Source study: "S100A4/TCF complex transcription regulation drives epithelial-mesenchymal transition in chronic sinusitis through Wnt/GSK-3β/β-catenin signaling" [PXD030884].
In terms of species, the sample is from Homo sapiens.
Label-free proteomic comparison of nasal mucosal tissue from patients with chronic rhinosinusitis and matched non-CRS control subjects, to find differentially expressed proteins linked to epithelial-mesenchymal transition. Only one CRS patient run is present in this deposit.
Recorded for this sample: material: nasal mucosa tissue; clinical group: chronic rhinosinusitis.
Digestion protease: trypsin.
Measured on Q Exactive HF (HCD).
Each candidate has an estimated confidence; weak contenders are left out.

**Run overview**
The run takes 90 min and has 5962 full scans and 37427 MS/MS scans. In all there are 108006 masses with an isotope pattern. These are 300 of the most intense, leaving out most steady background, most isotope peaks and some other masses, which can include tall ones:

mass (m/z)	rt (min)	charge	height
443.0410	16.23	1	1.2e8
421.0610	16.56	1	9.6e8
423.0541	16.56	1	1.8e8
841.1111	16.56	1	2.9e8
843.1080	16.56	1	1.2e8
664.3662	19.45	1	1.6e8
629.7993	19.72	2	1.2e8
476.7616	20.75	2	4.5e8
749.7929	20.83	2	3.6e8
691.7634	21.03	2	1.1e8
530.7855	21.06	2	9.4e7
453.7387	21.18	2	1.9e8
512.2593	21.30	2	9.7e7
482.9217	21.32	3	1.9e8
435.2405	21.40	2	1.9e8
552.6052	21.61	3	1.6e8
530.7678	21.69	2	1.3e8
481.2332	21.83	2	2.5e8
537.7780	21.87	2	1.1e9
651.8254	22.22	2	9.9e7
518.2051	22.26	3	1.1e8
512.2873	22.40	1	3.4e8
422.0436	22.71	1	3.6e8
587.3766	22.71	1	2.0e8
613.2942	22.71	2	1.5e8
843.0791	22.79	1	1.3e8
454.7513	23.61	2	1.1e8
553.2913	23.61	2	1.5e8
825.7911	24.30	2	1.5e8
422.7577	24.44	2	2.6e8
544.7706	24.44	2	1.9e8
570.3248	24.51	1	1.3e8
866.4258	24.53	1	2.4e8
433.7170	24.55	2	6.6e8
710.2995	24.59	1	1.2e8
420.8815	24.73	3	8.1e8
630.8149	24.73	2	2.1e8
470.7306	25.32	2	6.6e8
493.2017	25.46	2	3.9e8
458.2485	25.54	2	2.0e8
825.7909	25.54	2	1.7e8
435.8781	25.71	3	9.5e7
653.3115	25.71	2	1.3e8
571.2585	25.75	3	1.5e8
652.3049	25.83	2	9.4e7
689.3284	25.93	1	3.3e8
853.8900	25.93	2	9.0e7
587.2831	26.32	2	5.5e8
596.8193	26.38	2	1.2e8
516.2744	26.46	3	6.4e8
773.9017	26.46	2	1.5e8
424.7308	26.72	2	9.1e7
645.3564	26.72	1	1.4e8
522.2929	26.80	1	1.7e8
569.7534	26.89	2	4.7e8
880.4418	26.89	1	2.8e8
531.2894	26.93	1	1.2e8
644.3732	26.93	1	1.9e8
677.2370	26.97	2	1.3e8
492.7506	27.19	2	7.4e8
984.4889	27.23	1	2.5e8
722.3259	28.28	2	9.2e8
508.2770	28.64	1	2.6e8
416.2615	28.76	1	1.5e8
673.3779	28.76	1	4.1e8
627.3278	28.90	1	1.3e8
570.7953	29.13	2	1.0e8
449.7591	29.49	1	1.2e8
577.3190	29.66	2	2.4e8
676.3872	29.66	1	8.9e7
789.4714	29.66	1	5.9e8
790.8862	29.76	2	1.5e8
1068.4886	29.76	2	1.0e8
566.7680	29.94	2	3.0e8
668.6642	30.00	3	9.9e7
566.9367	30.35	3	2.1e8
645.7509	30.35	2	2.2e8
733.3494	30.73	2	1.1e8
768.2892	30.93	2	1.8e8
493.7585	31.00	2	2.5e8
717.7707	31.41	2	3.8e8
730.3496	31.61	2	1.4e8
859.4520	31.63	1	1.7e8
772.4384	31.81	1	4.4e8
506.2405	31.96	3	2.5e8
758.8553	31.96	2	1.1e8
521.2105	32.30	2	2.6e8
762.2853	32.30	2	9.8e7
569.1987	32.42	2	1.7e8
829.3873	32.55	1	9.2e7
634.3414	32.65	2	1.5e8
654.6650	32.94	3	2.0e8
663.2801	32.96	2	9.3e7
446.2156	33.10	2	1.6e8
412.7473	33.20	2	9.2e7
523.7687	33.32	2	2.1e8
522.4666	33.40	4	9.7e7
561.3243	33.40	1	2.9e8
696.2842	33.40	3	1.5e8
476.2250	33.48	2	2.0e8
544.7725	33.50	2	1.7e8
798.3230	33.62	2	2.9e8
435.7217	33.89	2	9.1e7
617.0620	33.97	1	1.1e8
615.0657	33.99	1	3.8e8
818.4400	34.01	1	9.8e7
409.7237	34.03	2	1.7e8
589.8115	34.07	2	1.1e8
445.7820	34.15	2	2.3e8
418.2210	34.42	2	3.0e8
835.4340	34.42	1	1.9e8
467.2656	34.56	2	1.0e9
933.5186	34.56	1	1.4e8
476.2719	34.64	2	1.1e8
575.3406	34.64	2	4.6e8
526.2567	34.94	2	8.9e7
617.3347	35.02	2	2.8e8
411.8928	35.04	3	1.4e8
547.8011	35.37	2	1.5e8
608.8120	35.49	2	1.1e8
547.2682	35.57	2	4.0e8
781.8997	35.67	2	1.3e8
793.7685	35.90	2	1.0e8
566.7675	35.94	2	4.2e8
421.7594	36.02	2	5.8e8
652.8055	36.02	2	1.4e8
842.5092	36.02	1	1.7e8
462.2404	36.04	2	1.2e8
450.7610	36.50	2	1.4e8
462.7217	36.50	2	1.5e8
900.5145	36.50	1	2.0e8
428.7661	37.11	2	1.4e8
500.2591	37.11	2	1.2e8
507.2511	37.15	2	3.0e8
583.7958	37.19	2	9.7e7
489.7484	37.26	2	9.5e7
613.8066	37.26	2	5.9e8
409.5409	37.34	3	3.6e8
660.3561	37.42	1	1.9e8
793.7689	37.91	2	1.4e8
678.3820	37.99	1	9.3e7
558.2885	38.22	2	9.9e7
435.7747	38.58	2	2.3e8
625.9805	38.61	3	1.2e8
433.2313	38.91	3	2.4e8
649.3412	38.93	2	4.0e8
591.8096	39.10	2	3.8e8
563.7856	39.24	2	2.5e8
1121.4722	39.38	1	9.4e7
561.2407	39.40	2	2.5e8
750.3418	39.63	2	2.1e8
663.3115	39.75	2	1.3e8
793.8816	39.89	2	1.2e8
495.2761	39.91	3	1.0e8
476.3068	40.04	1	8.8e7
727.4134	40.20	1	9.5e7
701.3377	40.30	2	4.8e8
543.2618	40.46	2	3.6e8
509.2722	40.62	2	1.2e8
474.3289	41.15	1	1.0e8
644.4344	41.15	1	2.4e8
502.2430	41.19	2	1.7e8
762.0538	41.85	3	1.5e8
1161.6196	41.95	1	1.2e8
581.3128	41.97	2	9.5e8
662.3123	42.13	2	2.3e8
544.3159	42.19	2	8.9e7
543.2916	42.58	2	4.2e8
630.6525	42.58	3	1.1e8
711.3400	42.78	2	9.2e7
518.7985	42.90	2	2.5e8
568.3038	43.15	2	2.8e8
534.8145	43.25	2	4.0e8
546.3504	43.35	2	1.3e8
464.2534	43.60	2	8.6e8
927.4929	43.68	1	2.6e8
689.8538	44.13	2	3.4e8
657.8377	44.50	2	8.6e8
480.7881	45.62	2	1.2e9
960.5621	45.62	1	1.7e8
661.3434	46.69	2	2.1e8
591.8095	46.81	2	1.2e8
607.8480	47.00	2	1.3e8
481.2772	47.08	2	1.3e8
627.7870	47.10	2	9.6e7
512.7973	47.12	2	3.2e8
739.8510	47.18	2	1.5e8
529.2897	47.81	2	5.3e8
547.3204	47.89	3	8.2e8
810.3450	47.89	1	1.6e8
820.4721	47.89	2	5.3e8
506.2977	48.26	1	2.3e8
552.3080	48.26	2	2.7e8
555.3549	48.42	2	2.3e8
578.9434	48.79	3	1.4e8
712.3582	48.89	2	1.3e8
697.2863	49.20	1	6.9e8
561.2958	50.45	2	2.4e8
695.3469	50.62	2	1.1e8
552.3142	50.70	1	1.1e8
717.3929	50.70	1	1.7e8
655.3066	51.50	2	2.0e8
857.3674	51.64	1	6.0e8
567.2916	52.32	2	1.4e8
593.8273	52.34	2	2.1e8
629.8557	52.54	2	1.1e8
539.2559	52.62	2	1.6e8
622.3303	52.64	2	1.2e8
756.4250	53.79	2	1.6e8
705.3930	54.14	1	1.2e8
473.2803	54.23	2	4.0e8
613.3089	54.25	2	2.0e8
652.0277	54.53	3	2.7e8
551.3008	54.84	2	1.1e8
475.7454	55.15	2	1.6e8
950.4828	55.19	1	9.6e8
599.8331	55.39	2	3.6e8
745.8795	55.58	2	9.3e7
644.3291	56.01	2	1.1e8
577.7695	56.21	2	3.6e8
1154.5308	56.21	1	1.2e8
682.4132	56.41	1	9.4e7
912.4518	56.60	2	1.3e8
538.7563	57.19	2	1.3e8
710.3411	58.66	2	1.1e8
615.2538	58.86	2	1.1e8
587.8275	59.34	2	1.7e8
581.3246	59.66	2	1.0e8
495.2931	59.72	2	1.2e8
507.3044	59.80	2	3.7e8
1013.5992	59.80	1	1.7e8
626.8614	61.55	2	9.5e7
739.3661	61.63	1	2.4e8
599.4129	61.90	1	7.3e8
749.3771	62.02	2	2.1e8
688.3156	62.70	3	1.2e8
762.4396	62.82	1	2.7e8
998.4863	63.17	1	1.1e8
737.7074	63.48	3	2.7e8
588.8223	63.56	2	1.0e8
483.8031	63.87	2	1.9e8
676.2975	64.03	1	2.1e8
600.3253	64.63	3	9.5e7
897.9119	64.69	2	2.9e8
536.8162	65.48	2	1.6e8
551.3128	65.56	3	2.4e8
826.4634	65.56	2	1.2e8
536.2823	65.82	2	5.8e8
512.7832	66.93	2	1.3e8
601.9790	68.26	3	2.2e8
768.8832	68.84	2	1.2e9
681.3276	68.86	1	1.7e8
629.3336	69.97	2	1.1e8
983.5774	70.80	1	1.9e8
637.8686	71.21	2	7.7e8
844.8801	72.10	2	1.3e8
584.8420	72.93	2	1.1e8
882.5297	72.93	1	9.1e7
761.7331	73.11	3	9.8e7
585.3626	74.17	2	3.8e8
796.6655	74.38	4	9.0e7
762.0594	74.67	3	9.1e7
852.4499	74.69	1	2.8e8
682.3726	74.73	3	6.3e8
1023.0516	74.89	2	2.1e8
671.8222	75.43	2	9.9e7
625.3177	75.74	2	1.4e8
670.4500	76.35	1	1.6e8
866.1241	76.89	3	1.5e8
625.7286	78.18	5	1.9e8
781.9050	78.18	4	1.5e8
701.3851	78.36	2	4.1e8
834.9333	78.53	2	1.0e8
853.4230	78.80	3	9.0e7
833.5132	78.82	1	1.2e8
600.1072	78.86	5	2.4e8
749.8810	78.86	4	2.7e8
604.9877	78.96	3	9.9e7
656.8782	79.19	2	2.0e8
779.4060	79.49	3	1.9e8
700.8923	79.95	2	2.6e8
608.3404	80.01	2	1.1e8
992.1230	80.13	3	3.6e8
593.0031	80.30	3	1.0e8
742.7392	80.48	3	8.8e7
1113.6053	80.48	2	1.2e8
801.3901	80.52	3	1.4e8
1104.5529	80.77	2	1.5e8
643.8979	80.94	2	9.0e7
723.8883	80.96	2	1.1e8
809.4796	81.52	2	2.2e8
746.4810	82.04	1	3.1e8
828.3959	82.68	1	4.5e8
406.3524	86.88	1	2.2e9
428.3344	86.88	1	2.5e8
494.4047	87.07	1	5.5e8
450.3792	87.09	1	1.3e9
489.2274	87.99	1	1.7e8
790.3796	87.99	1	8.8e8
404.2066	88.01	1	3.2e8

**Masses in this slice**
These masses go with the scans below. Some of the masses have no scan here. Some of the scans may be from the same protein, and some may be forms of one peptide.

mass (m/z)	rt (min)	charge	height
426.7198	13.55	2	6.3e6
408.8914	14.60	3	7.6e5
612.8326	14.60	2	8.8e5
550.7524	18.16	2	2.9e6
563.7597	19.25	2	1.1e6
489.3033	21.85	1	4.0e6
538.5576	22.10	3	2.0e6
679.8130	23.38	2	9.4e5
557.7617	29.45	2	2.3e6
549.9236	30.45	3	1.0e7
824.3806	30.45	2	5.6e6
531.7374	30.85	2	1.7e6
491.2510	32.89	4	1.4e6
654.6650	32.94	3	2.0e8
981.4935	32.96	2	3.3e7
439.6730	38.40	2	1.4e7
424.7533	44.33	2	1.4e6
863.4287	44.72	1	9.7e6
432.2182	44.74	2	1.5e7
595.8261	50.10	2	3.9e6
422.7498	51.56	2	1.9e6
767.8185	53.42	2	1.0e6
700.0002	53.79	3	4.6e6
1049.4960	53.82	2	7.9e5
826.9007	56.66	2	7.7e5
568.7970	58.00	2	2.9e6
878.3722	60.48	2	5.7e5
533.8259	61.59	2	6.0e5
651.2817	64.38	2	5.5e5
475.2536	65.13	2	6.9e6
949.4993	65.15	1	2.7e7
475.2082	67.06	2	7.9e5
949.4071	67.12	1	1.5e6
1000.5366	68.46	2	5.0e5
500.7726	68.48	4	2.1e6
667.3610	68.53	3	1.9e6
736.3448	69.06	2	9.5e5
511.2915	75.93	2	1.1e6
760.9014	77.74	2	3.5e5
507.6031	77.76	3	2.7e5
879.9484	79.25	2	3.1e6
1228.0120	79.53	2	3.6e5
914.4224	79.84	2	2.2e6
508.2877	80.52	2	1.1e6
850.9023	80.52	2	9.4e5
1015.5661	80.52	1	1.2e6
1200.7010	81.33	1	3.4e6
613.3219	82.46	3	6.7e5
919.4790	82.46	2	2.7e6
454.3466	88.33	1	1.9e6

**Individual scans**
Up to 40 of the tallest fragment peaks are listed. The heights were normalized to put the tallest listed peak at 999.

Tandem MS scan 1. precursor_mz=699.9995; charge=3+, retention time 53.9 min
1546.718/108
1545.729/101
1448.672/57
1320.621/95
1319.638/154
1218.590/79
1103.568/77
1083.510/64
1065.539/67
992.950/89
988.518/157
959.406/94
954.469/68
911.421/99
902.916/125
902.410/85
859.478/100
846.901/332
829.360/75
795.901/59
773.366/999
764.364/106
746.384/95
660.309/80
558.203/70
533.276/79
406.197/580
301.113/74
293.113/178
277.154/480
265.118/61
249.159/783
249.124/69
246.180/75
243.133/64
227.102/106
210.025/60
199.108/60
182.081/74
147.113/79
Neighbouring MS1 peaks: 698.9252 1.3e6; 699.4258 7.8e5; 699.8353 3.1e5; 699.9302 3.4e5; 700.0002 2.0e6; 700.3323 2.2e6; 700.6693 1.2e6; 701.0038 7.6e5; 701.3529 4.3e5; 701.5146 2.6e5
Peptide: IYEFPETDDEEENKLVK, 0.99
Fragment assignments: y1 at 147.11; int(PE-CO) at 199.11; int(PE) at 227.10; y2 at 246.18; a2 at 249.16; int(YE-CO) at 265.12; b2 at 277.15; int(YE) at 293.11; b3 at 406.20; int(PETDD) at 558.20; y13-H2O++ at 764.36; y13++ at 773.37; y14++ at 846.90; y7 at 859.48; y15-H2O++ at 902.41; y15-NH3++ at 902.92; y15++ at 911.42; y8 at 988.52; y16++ at 992.95; y9 at 1103.57; y10 at 1218.59; y11 at 1319.64; y12 at 1448.67; y13 at 1545.73

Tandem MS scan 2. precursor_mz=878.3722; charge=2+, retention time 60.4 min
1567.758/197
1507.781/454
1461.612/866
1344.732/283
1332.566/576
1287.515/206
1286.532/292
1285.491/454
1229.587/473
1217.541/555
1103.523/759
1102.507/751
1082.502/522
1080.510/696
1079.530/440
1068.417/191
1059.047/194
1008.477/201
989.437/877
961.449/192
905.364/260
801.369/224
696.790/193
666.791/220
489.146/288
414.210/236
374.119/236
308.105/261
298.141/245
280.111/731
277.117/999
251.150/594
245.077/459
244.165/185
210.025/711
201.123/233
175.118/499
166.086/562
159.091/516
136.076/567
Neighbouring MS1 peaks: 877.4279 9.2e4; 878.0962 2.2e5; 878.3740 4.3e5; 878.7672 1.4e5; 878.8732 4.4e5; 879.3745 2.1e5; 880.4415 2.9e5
Peptide: LSDVDRDGMLDDEEF, 0.99
Fragment assignments: y1 at 166.09; b2 at 201.12; y2-H2O at 277.12; b3-H2O at 298.14; int(DEE) at 374.12; int(DDEE) at 489.15; b12++ at 666.79; b7 at 801.37; b9 at 989.44; b10 at 1102.51; b11 at 1217.54; b12 at 1332.57; b13 at 1461.61

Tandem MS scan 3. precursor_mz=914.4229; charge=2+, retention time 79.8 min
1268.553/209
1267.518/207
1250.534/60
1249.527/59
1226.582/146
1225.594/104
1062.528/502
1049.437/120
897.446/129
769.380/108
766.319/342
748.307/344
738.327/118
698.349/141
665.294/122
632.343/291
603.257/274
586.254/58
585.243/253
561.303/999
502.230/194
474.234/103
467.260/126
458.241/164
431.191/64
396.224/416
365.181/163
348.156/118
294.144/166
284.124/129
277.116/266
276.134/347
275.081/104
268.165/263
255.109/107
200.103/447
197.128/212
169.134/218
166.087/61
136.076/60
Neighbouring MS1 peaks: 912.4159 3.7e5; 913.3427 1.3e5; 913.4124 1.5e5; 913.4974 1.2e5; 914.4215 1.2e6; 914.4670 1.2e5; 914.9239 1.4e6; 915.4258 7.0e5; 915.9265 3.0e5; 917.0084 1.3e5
Peptide: GGC[Carbamidomethyl]ASGLYPDAFAPVAQF, 0.99
Fragment assignments: Y immonium at 136.08; y1 at 166.09; int(PV-CO) at 169.13; int(PV) at 197.13; int(AQ) at 200.10; int(APV) at 268.17; b3 at 275.08; y2-H2O at 276.13; y2-NH3 at 277.12; int(PDA) at 284.12; y2 at 294.14; y3-NH3 at 348.16; y3 at 365.18; int(PVAQ) at 396.22; int(PDAF) at 431.19; int(PDAFA) at 502.23; y5 at 561.30; b7-H2O at 585.24; b7 at 603.26; y6 at 632.34; a8 at 738.33; b8-H2O at 748.31; b8 at 766.32; b11 at 1049.44; y10 at 1062.53; y11 at 1225.59; b13-H2O at 1249.53; b13-H2O isotope at 1250.53

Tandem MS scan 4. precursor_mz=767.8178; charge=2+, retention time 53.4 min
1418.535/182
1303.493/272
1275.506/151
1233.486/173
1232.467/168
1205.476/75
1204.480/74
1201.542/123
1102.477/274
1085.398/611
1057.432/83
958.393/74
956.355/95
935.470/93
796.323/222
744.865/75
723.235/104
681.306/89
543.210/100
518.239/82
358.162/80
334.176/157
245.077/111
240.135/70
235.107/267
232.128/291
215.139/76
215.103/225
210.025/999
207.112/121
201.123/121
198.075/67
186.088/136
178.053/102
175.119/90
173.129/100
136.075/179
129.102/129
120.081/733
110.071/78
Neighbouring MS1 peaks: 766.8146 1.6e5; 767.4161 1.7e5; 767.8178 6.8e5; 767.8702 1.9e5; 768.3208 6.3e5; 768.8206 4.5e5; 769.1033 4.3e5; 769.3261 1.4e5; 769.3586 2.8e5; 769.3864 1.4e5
Peptide: RMTEYDC[Carbamidomethyl]EFANV, 0.99
Fragment assignments: F immonium at 120.08; Y immonium at 136.08; int(AN) at 186.09; y2-NH3 at 215.10; y2 at 232.13; b4 at 518.24; b8++ at 543.21; b5 at 681.31; b6 at 796.32; b7 at 956.36; b8 at 1085.40; b9 at 1232.47; a10 at 1275.51; b10 at 1303.49

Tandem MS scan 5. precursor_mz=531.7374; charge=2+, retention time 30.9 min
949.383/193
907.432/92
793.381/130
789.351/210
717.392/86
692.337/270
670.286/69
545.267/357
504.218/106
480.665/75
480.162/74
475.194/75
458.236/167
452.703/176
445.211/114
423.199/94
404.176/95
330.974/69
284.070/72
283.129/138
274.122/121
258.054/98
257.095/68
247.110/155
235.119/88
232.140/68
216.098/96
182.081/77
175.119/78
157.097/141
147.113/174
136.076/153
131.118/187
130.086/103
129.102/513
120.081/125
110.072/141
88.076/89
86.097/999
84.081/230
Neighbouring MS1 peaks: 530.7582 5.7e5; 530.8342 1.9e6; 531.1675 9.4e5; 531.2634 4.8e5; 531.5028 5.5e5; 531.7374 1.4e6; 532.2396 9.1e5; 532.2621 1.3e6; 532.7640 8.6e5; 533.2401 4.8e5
Peptide: IC[Carbamidomethyl]GDIHGQY, 0.98
Fragment assignments: L/I immonium at 86.10; H immonium at 110.07; Y immonium at 136.08; y1 at 182.08; b2 at 274.12; int(GDIH) at 423.20; y8++ at 475.19; y4 at 504.22; y7 at 789.35; y8 at 949.38

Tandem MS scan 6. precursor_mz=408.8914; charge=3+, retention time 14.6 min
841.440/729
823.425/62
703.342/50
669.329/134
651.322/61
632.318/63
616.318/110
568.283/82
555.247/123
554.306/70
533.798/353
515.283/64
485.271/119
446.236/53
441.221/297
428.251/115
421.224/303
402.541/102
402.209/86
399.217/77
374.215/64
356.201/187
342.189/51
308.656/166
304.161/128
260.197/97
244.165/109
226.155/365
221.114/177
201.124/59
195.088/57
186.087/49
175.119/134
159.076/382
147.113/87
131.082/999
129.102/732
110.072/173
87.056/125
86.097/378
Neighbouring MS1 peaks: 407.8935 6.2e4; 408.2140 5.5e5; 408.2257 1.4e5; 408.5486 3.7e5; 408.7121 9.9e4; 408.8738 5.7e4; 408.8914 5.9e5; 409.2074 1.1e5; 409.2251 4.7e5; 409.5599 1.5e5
Peptide: SAPKPQTSPSPK, 0.99
Fragment assignments: y1-H2O at 129.10; a2 at 131.08; y1 at 147.11; b2 at 159.08; y2-H2O at 226.16; y2 at 244.17; y10+++ at 356.20; y8++ at 421.22; y4 at 428.25; y9++ at 485.27; y5 at 515.28; y10++ at 533.80; y8-H2O at 823.43; y8 at 841.44

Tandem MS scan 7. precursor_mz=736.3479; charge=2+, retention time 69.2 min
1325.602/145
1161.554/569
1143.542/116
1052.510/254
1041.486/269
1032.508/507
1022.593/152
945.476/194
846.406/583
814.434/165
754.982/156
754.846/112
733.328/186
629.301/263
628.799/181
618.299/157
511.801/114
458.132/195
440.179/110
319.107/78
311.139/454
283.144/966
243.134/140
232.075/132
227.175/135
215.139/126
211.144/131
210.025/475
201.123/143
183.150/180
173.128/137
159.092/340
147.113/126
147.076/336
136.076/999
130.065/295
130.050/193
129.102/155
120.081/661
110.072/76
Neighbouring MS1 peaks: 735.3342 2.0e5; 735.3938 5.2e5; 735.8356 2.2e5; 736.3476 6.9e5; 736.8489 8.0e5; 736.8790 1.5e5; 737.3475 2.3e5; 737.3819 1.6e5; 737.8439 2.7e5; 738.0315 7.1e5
Peptide: YFESVLDREWQ, 0.99
Fragment assignments: F immonium at 120.08; y1-NH3 at 130.05; Y immonium at 136.08; y1 at 147.08; W immonium at 159.09; a2 at 283.14; b2 at 311.14; b3 at 440.18; y4 at 618.30; y5 at 733.33; y6 at 846.41; y7 at 945.48; y8 at 1032.51; y9-H2O at 1143.54; y9 at 1161.55; b10 at 1325.60

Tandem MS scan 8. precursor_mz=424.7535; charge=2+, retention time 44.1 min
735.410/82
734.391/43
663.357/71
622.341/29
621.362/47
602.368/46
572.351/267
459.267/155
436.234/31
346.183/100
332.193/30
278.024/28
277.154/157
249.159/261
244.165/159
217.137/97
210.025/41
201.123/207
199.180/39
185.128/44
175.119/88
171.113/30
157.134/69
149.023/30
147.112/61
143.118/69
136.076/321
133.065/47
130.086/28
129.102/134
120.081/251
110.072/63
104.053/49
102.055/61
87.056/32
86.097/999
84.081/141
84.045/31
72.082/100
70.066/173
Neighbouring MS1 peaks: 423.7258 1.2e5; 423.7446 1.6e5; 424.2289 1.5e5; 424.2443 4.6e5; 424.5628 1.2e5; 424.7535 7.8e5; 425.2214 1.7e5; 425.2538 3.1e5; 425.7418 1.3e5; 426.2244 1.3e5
Peptide: IYILGNR, 0.99
Fragment assignments: L/I immonium at 86.10; N immonium at 87.06; Y immonium at 136.08; int(LG-CO) at 143.12; int(LG) at 171.11; y1 at 175.12; a2 at 249.16; b2 at 277.15; y3 at 346.18; y4 at 459.27; y5 at 572.35; y6 at 735.41

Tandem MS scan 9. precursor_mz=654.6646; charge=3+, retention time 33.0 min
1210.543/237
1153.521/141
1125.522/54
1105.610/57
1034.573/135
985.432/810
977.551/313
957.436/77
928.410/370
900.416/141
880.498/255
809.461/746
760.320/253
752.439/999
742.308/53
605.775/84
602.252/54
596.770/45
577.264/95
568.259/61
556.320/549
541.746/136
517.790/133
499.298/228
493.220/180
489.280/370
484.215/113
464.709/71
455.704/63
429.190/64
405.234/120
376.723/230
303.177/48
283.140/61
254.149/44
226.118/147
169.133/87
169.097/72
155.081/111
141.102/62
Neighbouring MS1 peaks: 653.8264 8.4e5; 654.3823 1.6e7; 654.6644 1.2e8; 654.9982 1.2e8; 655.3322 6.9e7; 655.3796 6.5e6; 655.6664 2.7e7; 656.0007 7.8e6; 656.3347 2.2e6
Peptide: SGDRGETGPAGPAGPVGPVGAR, 0.99
Fragment assignments: int(PA-CO) at 141.10; int(GP) at 155.08; int(PA) at 169.10; int(GPA) at 226.12; int(GPV) at 254.15; int(GPAG) at 283.14; y3 at 303.18; y8++ at 376.72; y9++ at 405.23; b9++ at 429.19; b10-H2O++ at 455.70; b10++ at 464.71; b11-H2O++ at 484.22; y11++ at 489.28; b11++ at 493.22; y5 at 499.30; y12++ at 517.79; b12++ at 541.75; y6 at 556.32; b13-H2O++ at 568.26; b13++ at 577.26; b14-H2O++ at 596.77; b6 at 602.25; b14++ at 605.78; b8-H2O at 742.31; y8 at 752.44; b8 at 760.32; y9 at 809.46; y10 at 880.50; a10 at 900.42; b10 at 928.41; a11 at 957.44; y11 at 977.55; b11 at 985.43; y12 at 1034.57; y13 at 1105.61; a13 at 1125.52; b13 at 1153.52; b14 at 1210.54

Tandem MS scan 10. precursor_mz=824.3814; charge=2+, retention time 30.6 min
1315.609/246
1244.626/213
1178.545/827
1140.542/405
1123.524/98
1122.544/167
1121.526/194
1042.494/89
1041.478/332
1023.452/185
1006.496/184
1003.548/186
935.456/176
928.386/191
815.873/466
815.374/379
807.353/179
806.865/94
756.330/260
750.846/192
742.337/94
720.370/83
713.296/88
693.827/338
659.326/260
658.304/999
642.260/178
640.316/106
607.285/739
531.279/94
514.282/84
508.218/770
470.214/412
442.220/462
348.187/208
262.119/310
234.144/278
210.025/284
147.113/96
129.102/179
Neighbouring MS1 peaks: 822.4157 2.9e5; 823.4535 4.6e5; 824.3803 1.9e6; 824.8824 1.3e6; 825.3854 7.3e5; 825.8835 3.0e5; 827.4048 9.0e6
Peptide: FNAHGDANTIVC[Carbamidomethyl]NSK, 0.99
Fragment assignments: y1-H2O at 129.10; y1 at 147.11; y2 at 234.14; b2 at 262.12; y3 at 348.19; a4 at 442.22; b4 at 470.21; y4 at 508.22; y5 at 607.29; b6 at 642.26; y12++ at 658.30; y13++ at 693.83; b7 at 713.30; y6 at 720.37; y14++ at 750.85; prec-H2O++ at 815.37; prec-NH3++ at 815.87; b9 at 928.39; y8 at 935.46; y9 at 1006.50; b10 at 1041.48; y10 at 1121.53; b11-NH3 at 1123.52; b11 at 1140.54; y11 at 1178.55; y12 at 1315.61

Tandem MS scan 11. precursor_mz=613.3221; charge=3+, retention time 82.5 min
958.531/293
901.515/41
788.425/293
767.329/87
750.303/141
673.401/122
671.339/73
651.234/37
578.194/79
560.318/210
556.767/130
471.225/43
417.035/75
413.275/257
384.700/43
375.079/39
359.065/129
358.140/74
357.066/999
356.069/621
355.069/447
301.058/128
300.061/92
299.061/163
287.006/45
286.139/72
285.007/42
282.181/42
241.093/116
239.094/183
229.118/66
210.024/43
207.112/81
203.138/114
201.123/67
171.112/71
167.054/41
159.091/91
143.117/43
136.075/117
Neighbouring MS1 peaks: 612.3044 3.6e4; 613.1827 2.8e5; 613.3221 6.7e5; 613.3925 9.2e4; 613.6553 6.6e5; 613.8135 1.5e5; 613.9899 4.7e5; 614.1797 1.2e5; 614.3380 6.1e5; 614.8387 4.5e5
Peptide: AYDNFGVLGLDLWQVK, 0.90
Fragment assignments: Y immonium at 136.08; W immonium at 159.09; a2 at 207.11; int(GLD) at 286.14; y4 at 560.32; b6-NH3 at 651.23; y5 at 673.40; b7-NH3 at 750.30; b7 at 767.33; y6 at 788.43; y7 at 901.52; y8 at 958.53

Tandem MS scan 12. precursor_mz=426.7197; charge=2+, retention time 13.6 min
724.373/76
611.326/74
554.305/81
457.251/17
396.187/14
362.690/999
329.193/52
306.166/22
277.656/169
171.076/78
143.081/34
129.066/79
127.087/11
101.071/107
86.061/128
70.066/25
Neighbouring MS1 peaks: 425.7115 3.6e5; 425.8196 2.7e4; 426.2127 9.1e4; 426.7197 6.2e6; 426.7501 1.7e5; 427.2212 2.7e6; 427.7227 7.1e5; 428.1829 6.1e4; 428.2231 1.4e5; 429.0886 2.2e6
Peptide: GPPGSQGPR, 0.60
Fragment assignments: P immonium at 70.07; Q immonium at 101.07; a2 at 127.09; y3 at 329.19; b5 at 396.19; y4 at 457.25

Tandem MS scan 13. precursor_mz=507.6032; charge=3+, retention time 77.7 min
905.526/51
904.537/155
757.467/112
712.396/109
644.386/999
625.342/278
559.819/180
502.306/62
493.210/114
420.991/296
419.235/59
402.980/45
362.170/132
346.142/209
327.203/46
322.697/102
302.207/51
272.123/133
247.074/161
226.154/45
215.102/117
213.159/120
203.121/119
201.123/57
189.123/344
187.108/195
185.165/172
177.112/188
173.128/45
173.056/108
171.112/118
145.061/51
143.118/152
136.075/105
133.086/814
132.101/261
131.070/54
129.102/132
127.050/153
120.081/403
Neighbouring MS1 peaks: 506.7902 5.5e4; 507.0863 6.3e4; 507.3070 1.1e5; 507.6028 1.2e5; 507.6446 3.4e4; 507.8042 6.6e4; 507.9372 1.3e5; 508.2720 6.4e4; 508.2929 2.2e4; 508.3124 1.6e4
Peptide: GDVMDVFIPKPFR, 0.99
Fragment assignments: F immonium at 120.08; a2 at 145.06; b2 at 173.06; b3 at 272.12; y5++ at 322.70; int(DVM) at 346.14; int(DVF) at 362.17; y3 at 419.24; int(MDVF) at 493.21; y8++ at 502.31; y9++ at 559.82; y10++ at 625.34; y5 at 644.39; y6 at 757.47; y7 at 904.54

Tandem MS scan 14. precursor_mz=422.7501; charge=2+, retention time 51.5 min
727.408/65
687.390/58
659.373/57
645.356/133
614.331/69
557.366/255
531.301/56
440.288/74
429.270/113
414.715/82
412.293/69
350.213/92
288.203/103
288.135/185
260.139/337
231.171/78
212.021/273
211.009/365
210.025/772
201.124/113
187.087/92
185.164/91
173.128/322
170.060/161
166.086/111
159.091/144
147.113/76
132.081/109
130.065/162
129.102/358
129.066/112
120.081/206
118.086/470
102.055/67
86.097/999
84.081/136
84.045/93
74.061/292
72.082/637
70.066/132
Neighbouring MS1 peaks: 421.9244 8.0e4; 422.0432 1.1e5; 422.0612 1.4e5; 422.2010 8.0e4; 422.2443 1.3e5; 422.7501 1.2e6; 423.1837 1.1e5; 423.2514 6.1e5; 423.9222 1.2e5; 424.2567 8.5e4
Peptide: TWKPTLV, 0.85
Fragment assignments: P immonium at 70.07; V immonium at 72.08; a1 at 74.06; K-NH3 immonium at 84.08; L/I immonium at 86.10; y1 at 118.09; W immonium at 159.09; y2 at 231.17; a2 at 260.14; b2 at 288.14; y4 at 429.27; int(KPTL) at 440.29; y5 at 557.37; b5 at 614.33; b6 at 727.41

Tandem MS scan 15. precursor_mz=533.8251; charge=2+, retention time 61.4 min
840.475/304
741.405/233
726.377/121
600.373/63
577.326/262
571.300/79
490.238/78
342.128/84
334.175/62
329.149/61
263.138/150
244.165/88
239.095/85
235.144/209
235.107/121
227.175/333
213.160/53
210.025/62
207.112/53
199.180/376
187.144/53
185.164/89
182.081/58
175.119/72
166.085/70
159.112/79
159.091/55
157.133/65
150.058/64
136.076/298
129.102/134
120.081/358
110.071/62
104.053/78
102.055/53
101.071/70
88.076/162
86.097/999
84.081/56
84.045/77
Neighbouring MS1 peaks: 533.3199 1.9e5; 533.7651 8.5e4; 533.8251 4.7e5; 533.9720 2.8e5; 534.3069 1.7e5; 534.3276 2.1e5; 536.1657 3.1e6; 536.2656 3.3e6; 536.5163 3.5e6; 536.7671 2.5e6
Peptide: LIVGLMRPPA, 0.50
Fragment assignments: L/I immonium at 86.10; M immonium at 104.05; int(IV-CO) at 185.16; a2 at 199.18; int(IV) at 213.16; b2 at 227.18; y5 at 571.30; y7 at 741.41; y8 at 840.48

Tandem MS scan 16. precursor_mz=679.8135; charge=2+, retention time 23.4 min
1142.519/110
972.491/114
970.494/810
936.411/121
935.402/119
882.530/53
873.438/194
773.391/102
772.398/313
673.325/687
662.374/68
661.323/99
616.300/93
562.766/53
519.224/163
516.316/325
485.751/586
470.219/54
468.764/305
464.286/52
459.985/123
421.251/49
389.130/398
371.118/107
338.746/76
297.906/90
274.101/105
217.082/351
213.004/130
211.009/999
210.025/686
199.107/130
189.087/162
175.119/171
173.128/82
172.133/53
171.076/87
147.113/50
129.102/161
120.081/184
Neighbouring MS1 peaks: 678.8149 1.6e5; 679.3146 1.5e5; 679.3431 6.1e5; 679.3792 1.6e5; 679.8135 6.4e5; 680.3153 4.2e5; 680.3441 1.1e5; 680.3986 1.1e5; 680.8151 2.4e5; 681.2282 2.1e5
Peptide: TDGDPTVGETNPR, 0.99
Fragment assignments: y1 at 175.12; a2 at 189.09; int(PT) at 199.11; b2 at 217.08; b3 at 274.10; b4-H2O at 371.12; b4 at 389.13; y9++ at 485.75; y11-H2O++ at 562.77; y5 at 616.30; y6 at 673.33; y7 at 772.40; y8 at 873.44; y9 at 970.49

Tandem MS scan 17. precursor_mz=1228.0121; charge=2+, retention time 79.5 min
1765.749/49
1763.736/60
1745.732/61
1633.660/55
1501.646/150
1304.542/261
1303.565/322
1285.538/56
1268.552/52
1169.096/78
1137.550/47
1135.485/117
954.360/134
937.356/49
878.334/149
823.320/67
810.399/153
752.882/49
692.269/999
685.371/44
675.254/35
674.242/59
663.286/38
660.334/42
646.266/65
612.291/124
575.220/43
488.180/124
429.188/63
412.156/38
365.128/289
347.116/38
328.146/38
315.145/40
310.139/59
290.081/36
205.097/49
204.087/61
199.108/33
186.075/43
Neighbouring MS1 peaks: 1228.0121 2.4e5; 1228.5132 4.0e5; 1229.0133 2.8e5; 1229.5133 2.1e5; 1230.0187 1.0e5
Peptide: QWNYAC[Carbamidomethyl]MPTPQSLGEPTEC[Carbamidomethyl]W, 0.99
Fragment assignments: int(PT) at 199.11; y1 at 205.10; int(EC[Carbamidomethyl]) at 290.08; b2 at 315.15; y2-H2O at 347.12; y2 at 365.13; b3-NH3 at 412.16; b3 at 429.19; int(PTEC[Carbamidomethyl]) at 488.18; b4-NH3 at 575.22; b5-NH3 at 646.27; b5 at 663.29; y5 at 692.27; b6 at 823.32; y7 at 878.33; b7 at 954.36; y11-H2O at 1285.54; y11 at 1303.57; y13 at 1501.65; b15-H2O at 1745.73; b15 at 1763.74

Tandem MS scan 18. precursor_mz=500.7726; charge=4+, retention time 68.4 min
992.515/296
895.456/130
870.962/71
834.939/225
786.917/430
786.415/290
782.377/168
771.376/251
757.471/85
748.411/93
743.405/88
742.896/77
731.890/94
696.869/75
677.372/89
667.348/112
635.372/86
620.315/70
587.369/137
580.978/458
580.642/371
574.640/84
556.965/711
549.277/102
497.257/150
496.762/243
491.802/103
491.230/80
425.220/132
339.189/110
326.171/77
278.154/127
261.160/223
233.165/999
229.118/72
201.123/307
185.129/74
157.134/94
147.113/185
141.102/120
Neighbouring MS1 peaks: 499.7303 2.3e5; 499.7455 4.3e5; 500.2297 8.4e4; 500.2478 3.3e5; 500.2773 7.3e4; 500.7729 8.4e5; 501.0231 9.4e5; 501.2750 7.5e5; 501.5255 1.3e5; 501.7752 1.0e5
Peptide: FIAPSGHGLKPLDIEFMK, 0.99
Fragment assignments: y1 at 147.11; int(IA-CO) at 157.13; int(IA) at 185.13; int(LD-CO) at 201.12; int(LD) at 229.12; a2 at 233.17; b2 at 261.16; y2 at 278.15; int(PLD) at 326.17; y3 at 425.22; y8++ at 496.76; int(PSGHGL) at 549.28; y15+++ at 556.97; y16+++ at 580.64; y16+++ isotope at 580.98; y5 at 667.35; y13++ at 742.90; y13++ isotope at 743.41; y6 at 782.38; y14++ at 786.42; y14++ isotope at 786.92; y15++ at 834.94; y7 at 895.46; y8 at 992.52

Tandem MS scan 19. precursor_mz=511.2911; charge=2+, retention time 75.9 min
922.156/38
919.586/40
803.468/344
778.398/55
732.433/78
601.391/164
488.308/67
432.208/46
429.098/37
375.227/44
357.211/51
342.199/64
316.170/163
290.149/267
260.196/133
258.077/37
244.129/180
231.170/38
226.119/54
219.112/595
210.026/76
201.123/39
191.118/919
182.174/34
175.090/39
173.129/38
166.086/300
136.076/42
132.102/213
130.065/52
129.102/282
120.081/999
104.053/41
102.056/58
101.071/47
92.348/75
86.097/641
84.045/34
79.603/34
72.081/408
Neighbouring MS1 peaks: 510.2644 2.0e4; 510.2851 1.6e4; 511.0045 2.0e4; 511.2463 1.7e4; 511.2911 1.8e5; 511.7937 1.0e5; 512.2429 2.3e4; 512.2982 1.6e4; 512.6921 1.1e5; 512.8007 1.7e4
Peptide: AFAMIIDKL, 0.99
Fragment assignments: L/I immonium at 86.10; M immonium at 104.05; F immonium at 120.08; y1 at 132.10; a2 at 191.12; b2 at 219.11; int(DK) at 244.13; y2 at 260.20; b3 at 290.15; int(AMI) at 316.17; int(IID) at 342.20; y3-H2O at 357.21; y3 at 375.23; y4 at 488.31; y5 at 601.39; y6 at 732.43; y7 at 803.47

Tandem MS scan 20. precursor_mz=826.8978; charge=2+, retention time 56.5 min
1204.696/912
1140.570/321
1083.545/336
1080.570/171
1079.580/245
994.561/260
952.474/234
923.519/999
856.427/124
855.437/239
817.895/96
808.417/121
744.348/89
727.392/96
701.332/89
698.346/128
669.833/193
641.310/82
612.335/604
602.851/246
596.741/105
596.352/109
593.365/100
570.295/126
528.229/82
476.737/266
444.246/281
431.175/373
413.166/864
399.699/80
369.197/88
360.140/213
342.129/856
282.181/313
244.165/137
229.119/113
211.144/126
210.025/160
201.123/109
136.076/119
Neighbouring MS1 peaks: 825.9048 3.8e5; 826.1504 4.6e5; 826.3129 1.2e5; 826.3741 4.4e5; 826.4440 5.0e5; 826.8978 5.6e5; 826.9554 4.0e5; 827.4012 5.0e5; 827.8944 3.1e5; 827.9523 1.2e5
Peptide: GEAGPTGPMGAMGPLGPR, 0.90
Fragment assignments: y6 at 596.35; y14++ at 669.83; y15++ at 698.35; y7 at 727.39; prec-H2O++ at 817.90; y11 at 1083.55; y12 at 1140.57

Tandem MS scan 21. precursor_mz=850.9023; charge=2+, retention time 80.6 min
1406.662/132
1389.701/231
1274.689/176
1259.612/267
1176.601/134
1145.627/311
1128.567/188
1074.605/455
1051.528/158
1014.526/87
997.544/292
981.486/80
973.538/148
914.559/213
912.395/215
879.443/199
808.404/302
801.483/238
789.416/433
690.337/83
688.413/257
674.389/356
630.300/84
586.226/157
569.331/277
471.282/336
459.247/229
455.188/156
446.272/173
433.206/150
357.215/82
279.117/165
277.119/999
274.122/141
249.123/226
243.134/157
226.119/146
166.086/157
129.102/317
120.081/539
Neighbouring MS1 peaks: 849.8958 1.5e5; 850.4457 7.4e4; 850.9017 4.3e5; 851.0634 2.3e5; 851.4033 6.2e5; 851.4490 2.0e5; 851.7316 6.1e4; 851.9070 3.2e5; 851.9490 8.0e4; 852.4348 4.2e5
Peptide: VKEFGIDPQNMFEF, 0.99
Fragment assignments: F immonium at 120.08; y1 at 166.09; y2-H2O at 277.12; b3 at 357.22; int(FGID) at 433.21; int(DPQN) at 455.19; b11++ at 630.30; b6 at 674.39; b7 at 789.42; y7 at 912.40; b9 at 1014.53; b10 at 1128.57; b11 at 1259.61; b12 at 1406.66

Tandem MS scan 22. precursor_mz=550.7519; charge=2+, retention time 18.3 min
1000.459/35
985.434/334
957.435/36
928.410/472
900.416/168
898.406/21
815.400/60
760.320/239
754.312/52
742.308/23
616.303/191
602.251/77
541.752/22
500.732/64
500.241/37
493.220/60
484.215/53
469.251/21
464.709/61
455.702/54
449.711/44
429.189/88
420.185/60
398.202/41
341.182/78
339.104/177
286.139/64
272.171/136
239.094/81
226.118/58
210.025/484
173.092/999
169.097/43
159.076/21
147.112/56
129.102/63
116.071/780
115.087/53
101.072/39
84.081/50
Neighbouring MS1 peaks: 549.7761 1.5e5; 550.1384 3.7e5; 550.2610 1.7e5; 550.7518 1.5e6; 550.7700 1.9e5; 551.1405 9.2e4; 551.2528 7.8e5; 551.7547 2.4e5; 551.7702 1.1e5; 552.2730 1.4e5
Compared with scan 9, the neutral mass is about 861.48 Da lighter. The peaks in common include that scan's b6, b8, b9++, b10, b10++, b11 and b11++. Moved by the same mass: that scan's y11 to 116.07 (y1 here), y12 to 173.09 (y2 here).
Peptide: SGDRGETGPAGP, 0.99
Fragment assignments: y1 at 116.07; int(TG) at 159.08; int(PA) at 169.10; y2 at 173.09; y3-H2O at 226.12; y4 at 341.18; y5 at 398.20; b9-H2O++ at 420.19; b9++ at 429.19; b10-H2O++ at 455.70; b10++ at 464.71; b11-H2O++ at 484.22; b11++ at 493.22; prec-H2O++ at 541.75; b6 at 602.25; b8-H2O at 742.31; b8 at 760.32; a10 at 900.42; b10 at 928.41; a11 at 957.44; b11 at 985.43

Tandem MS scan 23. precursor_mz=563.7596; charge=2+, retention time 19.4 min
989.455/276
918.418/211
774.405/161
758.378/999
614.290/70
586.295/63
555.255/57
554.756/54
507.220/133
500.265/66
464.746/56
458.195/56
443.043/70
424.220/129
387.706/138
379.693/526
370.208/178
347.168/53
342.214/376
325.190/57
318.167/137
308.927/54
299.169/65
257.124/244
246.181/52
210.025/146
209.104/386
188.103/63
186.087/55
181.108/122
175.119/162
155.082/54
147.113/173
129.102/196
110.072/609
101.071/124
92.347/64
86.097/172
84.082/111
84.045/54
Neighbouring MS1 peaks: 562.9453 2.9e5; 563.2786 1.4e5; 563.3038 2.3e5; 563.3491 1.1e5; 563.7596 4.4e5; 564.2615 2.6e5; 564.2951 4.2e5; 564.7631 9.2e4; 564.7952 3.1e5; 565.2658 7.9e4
Peptide: HAEQERDEL, 0.35
Fragment assignments: E-H2O immonium at 84.05; L/I immonium at 86.10; Q immonium at 101.07; H immonium at 110.07; a2 at 181.11; b2 at 209.10; prec-H2O++ at 554.76; prec-NH3++ at 555.26; y7 at 918.42; y8 at 989.46

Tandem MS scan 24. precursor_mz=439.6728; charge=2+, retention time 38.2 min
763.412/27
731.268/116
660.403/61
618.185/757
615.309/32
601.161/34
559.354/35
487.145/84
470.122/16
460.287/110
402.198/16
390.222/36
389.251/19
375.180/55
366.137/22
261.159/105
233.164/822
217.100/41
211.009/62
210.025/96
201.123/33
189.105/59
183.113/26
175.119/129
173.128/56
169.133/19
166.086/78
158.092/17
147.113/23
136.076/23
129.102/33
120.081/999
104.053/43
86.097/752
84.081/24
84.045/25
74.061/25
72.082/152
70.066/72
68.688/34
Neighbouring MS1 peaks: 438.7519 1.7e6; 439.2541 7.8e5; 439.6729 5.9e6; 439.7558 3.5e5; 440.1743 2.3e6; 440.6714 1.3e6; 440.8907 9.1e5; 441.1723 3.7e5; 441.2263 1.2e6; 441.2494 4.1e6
Peptide: none found

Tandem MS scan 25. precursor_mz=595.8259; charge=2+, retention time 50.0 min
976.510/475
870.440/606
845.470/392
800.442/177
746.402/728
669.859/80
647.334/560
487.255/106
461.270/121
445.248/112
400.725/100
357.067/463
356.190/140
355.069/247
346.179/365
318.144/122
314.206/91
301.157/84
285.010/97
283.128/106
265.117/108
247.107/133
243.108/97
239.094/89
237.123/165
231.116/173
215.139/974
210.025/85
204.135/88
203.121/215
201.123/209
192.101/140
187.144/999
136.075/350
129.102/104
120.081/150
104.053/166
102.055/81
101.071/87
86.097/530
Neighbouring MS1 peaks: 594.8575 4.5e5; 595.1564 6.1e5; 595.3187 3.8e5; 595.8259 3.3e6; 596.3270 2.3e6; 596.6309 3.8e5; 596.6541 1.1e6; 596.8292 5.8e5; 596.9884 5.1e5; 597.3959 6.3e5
Peptide: TLMVVGESGLGK, 0.99
Fragment assignments: L/I immonium at 86.10; E immonium at 102.06; M immonium at 104.05; y1-H2O at 129.10; a2 at 187.14; int(MV-CO) at 203.12; y2 at 204.14; b2 at 215.14; int(MV) at 231.12; b3 at 346.18; b4 at 445.25; y5 at 461.27; y7 at 647.33; y8 at 746.40; y9 at 845.47; y10 at 976.51

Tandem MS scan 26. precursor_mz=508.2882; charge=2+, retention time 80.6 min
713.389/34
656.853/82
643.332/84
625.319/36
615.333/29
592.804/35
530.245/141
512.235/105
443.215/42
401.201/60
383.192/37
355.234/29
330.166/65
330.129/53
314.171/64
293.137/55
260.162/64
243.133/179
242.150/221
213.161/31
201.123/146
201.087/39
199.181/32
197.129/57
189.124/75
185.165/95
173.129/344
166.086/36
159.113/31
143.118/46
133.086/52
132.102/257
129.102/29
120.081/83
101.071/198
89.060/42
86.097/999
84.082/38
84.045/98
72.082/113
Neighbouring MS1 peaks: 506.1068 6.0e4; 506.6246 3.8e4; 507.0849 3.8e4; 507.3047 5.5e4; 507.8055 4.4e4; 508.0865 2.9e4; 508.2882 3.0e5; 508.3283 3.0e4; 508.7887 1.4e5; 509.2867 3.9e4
Peptide: SLEAEILQL, 0.99
Fragment assignments: E-H2O immonium at 84.05; L/I immonium at 86.10; Q immonium at 101.07; y1 at 132.10; a2 at 173.13; int(EA) at 201.09; b2 at 201.12; y2-H2O at 242.15; y2-NH3 at 243.13; y2 at 260.16; int(LEA) at 314.17; int(EAE) at 330.13; b3 at 330.17; y3-H2O at 355.23; b4-H2O at 383.19; b4 at 401.20; int(LEAE) at 443.22; b5-H2O at 512.24; b5 at 530.25; a6 at 615.33; b6-H2O at 625.32; b6 at 643.33

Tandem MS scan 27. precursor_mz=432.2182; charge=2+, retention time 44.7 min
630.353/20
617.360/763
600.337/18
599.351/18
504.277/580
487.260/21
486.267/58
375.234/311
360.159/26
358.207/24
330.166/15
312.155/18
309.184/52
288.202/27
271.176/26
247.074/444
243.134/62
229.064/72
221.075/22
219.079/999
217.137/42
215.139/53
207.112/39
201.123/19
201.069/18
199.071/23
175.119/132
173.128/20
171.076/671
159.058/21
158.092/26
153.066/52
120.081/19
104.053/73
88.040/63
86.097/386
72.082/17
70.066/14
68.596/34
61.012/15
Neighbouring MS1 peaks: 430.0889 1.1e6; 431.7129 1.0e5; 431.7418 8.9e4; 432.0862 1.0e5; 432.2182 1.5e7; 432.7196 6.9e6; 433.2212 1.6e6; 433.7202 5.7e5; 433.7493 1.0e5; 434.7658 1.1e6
Peptide: DMLESIR, 0.99
Fragment assignments: L/I immonium at 86.10; a1 at 88.04; M immonium at 104.05; y1-NH3 at 158.09; int(SI-CO) at 173.13; y1 at 175.12; int(SI) at 201.12; int(LE-CO) at 215.14; a2 at 219.08; b2-H2O at 229.06; int(LE) at 243.13; b2 at 247.07; y2-NH3 at 271.18; y2 at 288.20; y5++ at 309.18; int(LES-H2O) at 312.16; int(LES) at 330.17; y3-NH3 at 358.21; b3 at 360.16; y3 at 375.23; y4-H2O at 486.27; y4 at 504.28; y5-H2O at 599.35; y5-NH3 at 600.34; y5 at 617.36

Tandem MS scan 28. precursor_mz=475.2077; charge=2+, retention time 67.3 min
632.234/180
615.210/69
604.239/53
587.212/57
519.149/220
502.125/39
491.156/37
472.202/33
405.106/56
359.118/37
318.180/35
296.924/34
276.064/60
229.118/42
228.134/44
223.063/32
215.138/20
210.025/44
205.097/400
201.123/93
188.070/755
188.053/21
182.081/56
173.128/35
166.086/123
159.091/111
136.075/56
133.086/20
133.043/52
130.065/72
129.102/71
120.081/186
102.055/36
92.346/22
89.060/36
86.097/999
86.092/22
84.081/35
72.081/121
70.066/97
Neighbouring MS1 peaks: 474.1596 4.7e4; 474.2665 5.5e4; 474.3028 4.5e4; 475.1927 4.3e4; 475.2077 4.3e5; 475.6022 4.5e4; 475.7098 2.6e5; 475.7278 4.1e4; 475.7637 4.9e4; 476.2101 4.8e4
Peptide: C[Carbamidomethyl]DENILW, 0.98
Fragment assignments: L/I immonium at 86.10; E immonium at 102.06; a1 at 133.04; W immonium at 159.09; y1 at 205.10; int(NI) at 228.13; b2 at 276.06; y2 at 318.18; int(DEN) at 359.12; b3 at 405.11; int(DENI) at 472.20; a4 at 491.16; b4-NH3 at 502.13; b4 at 519.15; a5 at 604.24; b5-NH3 at 615.21; b5 at 632.23

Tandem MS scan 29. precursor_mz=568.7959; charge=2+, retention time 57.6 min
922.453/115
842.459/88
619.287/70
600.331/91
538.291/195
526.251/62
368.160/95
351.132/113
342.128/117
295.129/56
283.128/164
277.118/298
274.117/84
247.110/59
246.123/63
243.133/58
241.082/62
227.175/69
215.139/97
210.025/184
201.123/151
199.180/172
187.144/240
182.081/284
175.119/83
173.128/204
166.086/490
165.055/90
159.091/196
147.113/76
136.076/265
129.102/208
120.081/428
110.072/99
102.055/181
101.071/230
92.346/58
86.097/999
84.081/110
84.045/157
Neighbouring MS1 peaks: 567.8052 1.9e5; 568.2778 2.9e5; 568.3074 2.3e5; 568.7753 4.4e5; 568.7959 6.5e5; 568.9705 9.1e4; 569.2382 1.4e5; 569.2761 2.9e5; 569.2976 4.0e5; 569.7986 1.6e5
Peptide: TKEQILEEF, 0.60
Fragment assignments: E-H2O immonium at 84.05; K-NH3 immonium at 84.08; L/I immonium at 86.10; Q immonium at 101.07; E immonium at 102.06; F immonium at 120.08; y1 at 166.09; y2-H2O at 277.12; y2 at 295.13; b5 at 600.33; b7 at 842.46

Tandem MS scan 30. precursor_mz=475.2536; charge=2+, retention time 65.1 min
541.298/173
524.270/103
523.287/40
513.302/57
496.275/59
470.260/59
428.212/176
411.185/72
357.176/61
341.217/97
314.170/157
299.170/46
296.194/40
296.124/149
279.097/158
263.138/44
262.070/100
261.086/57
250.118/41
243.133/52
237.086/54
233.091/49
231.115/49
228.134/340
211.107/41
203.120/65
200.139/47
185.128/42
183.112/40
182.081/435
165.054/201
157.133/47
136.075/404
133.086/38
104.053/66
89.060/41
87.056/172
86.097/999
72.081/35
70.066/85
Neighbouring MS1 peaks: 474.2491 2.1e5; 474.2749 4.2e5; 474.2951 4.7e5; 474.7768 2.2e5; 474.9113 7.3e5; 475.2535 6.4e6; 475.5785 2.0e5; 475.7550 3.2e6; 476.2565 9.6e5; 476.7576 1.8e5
Peptide: LNLEAINY, 0.99
Fragment assignments: L/I immonium at 86.10; N immonium at 87.06; Y immonium at 136.08; int(AI-CO) at 157.13; y1 at 182.08; int(AI) at 185.13; a2 at 200.14; b2-NH3 at 211.11; b2 at 228.13; int(LE) at 243.13; y2-NH3 at 279.10; y2 at 296.12; int(AIN) at 299.17; int(LEA) at 314.17; b3 at 341.22; int(NLE) at 357.18; int(NLEA) at 428.21; b4 at 470.26; a5 at 513.30; b5-H2O at 523.29; b5-NH3 at 524.27; b5 at 541.30

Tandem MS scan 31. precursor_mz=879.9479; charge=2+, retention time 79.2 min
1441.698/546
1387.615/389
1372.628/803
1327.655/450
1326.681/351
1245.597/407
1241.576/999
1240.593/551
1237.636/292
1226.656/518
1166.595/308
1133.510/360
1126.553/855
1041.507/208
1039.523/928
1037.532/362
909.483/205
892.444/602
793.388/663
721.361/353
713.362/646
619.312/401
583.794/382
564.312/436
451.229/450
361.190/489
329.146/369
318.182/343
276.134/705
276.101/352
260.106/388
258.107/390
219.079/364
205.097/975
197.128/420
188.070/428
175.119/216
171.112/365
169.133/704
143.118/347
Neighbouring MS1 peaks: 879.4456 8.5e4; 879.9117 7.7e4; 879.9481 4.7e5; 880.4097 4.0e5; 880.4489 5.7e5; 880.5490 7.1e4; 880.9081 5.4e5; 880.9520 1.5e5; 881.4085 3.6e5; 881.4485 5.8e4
Peptide: GIFPVLC[Carbamidomethyl]KDPVQEAW, 0.90
Fragment assignments: a2 at 143.12; b2 at 171.11; y1 at 205.10; y2 at 276.13; b3 at 318.18; int(QEA) at 329.15; int(PVLC[Carbamidomethyl]KD) at 713.36; y12++ at 721.36; b11 at 1226.66; y10 at 1245.60; y12 at 1441.70

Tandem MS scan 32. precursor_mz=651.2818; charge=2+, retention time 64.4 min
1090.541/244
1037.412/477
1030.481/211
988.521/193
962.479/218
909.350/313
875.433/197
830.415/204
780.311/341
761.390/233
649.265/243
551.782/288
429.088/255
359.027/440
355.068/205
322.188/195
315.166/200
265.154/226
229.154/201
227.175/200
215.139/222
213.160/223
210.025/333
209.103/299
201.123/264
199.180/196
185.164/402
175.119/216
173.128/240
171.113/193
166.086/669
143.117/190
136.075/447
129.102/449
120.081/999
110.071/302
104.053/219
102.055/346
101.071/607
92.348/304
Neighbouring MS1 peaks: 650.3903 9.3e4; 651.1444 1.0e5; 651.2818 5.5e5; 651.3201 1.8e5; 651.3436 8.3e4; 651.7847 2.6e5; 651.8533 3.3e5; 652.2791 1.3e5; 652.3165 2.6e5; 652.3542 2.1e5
Peptide: KMEMEMEQVF, 0.99
Fragment assignments: Q immonium at 101.07; E immonium at 102.06; M immonium at 104.05; F immonium at 120.08; y1 at 166.09; y2 at 265.15; b5 at 649.27; b6 at 780.31; b7 at 909.35; b8 at 1037.41

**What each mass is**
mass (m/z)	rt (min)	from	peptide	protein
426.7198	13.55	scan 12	GPPGSQGPR (uncertain)	COL5A2, if the peptide is right
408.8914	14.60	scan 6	SAPKPQTSPSPK	CAP1
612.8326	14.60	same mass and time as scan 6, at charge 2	SAPKPQTSPSPK	CAP1
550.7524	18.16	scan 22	SGDRGETGPAGP	COL1A1
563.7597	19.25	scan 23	HAEQERDEL (only a guess)	MYH10, if the peptide is right
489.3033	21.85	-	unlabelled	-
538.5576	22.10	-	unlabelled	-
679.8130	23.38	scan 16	TDGDPTVGETNPR	ITIH4
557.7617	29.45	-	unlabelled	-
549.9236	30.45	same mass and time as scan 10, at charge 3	FNAHGDANTIVC[Carbamidomethyl]NSK	LGALS1
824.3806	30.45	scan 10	FNAHGDANTIVC[Carbamidomethyl]NSK	LGALS1
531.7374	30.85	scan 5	IC[Carbamidomethyl]GDIHGQY	PPP1CC (or a close relative)
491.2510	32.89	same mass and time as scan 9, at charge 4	SGDRGETGPAGPAGPVGPVGAR	COL1A1
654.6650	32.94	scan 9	SGDRGETGPAGPAGPVGPVGAR	COL1A1
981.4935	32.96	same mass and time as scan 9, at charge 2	SGDRGETGPAGPAGPVGPVGAR	COL1A1
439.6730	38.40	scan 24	unlabelled	-
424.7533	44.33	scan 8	IYILGNR	ANXA6
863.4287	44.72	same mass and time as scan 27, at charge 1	DMLESIR	ANXA2 (or a close relative)
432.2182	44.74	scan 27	DMLESIR	ANXA2 (or a close relative)
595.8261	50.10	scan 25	TLMVVGESGLGK	SEPTIN7 (or a close relative)
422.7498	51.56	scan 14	TWKPTLV	ARPC1B
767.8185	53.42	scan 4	RMTEYDC[Carbamidomethyl]EFANV	DPT
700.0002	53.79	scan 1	IYEFPETDDEEENKLVK	SEPTIN7
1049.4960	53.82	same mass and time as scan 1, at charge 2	IYEFPETDDEEENKLVK	SEPTIN7
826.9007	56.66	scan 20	GEAGPTGPMGAMGPLGPR	COL5A2
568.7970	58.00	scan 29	TKEQILEEF (uncertain)	SYNCRIP, if the peptide is right
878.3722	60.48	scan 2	LSDVDRDGMLDDEEF	EHD2
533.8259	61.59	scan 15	LIVGLMRPPA (uncertain)	ANXA6, if the peptide is right
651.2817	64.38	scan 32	KMEMEMEQVF	SEPTIN7
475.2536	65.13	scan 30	LNLEAINY	LGALS1
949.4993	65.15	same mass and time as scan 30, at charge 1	LNLEAINY	LGALS1
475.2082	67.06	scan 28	C[Carbamidomethyl]DENILW	PKM
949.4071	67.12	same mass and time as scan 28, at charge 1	C[Carbamidomethyl]DENILW	PKM
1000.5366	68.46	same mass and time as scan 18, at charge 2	FIAPSGHGLKPLDIEFMK	SEPTIN7
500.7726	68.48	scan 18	FIAPSGHGLKPLDIEFMK	SEPTIN7
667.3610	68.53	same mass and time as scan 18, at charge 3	FIAPSGHGLKPLDIEFMK	SEPTIN7
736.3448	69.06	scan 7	YFESVLDREWQ	DPT
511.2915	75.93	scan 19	AFAMIIDKL	PCBP1 (or a close relative)
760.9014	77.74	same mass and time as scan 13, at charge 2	GDVMDVFIPKPFR	TARDBP
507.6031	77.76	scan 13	GDVMDVFIPKPFR	TARDBP
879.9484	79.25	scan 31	GIFPVLC[Carbamidomethyl]KDPVQEAW	PKM
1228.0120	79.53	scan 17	QWNYAC[Carbamidomethyl]MPTPQSLGEPTEC[Carbamidomethyl]W	DPT
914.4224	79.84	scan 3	GGC[Carbamidomethyl]ASGLYPDAFAPVAQF	ELANE
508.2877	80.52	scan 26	SLEAEILQL	MYH10
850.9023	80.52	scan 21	VKEFGIDPQNMFEF	GPI
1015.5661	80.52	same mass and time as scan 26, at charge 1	SLEAEILQL	MYH10
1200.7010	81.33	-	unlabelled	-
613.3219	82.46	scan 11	AYDNFGVLGLDLWQVK	CALR
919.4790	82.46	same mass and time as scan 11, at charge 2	AYDNFGVLGLDLWQVK	CALR
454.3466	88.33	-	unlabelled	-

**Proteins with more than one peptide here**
- Scans 1, 18, 25 and 32: 4 peptides of Septin-7 (SEPTIN7, Q16181). These scans cover residues 52-63, 164-181, 222-238 and 352-361 of its 437 residues. 1 of the peptides could also come from a close relative.
- Scans 4, 7 and 17: 3 peptides of Dermatopontin (DPT, Q07507). These scans cover residues 72-91, 119-129 and 190-201 of its 201 residues.
- Scans 9 and 22: 2 peptides of Collagen alpha-1(I) chain (COL1A1, P02452). These scans cover residues 1063-1084 of its 1464 residues.
- Scans 10 and 30: 2 peptides of Galectin-1 (LGALS1, P09382). These scans cover residues 50-64 and 113-120 of its 135 residues.
- Scans 28 and 31: 2 peptides of Pyruvate kinase PKM (PKM, P14618). These scans cover residues 152-158 and 468-482 of its 531 residues.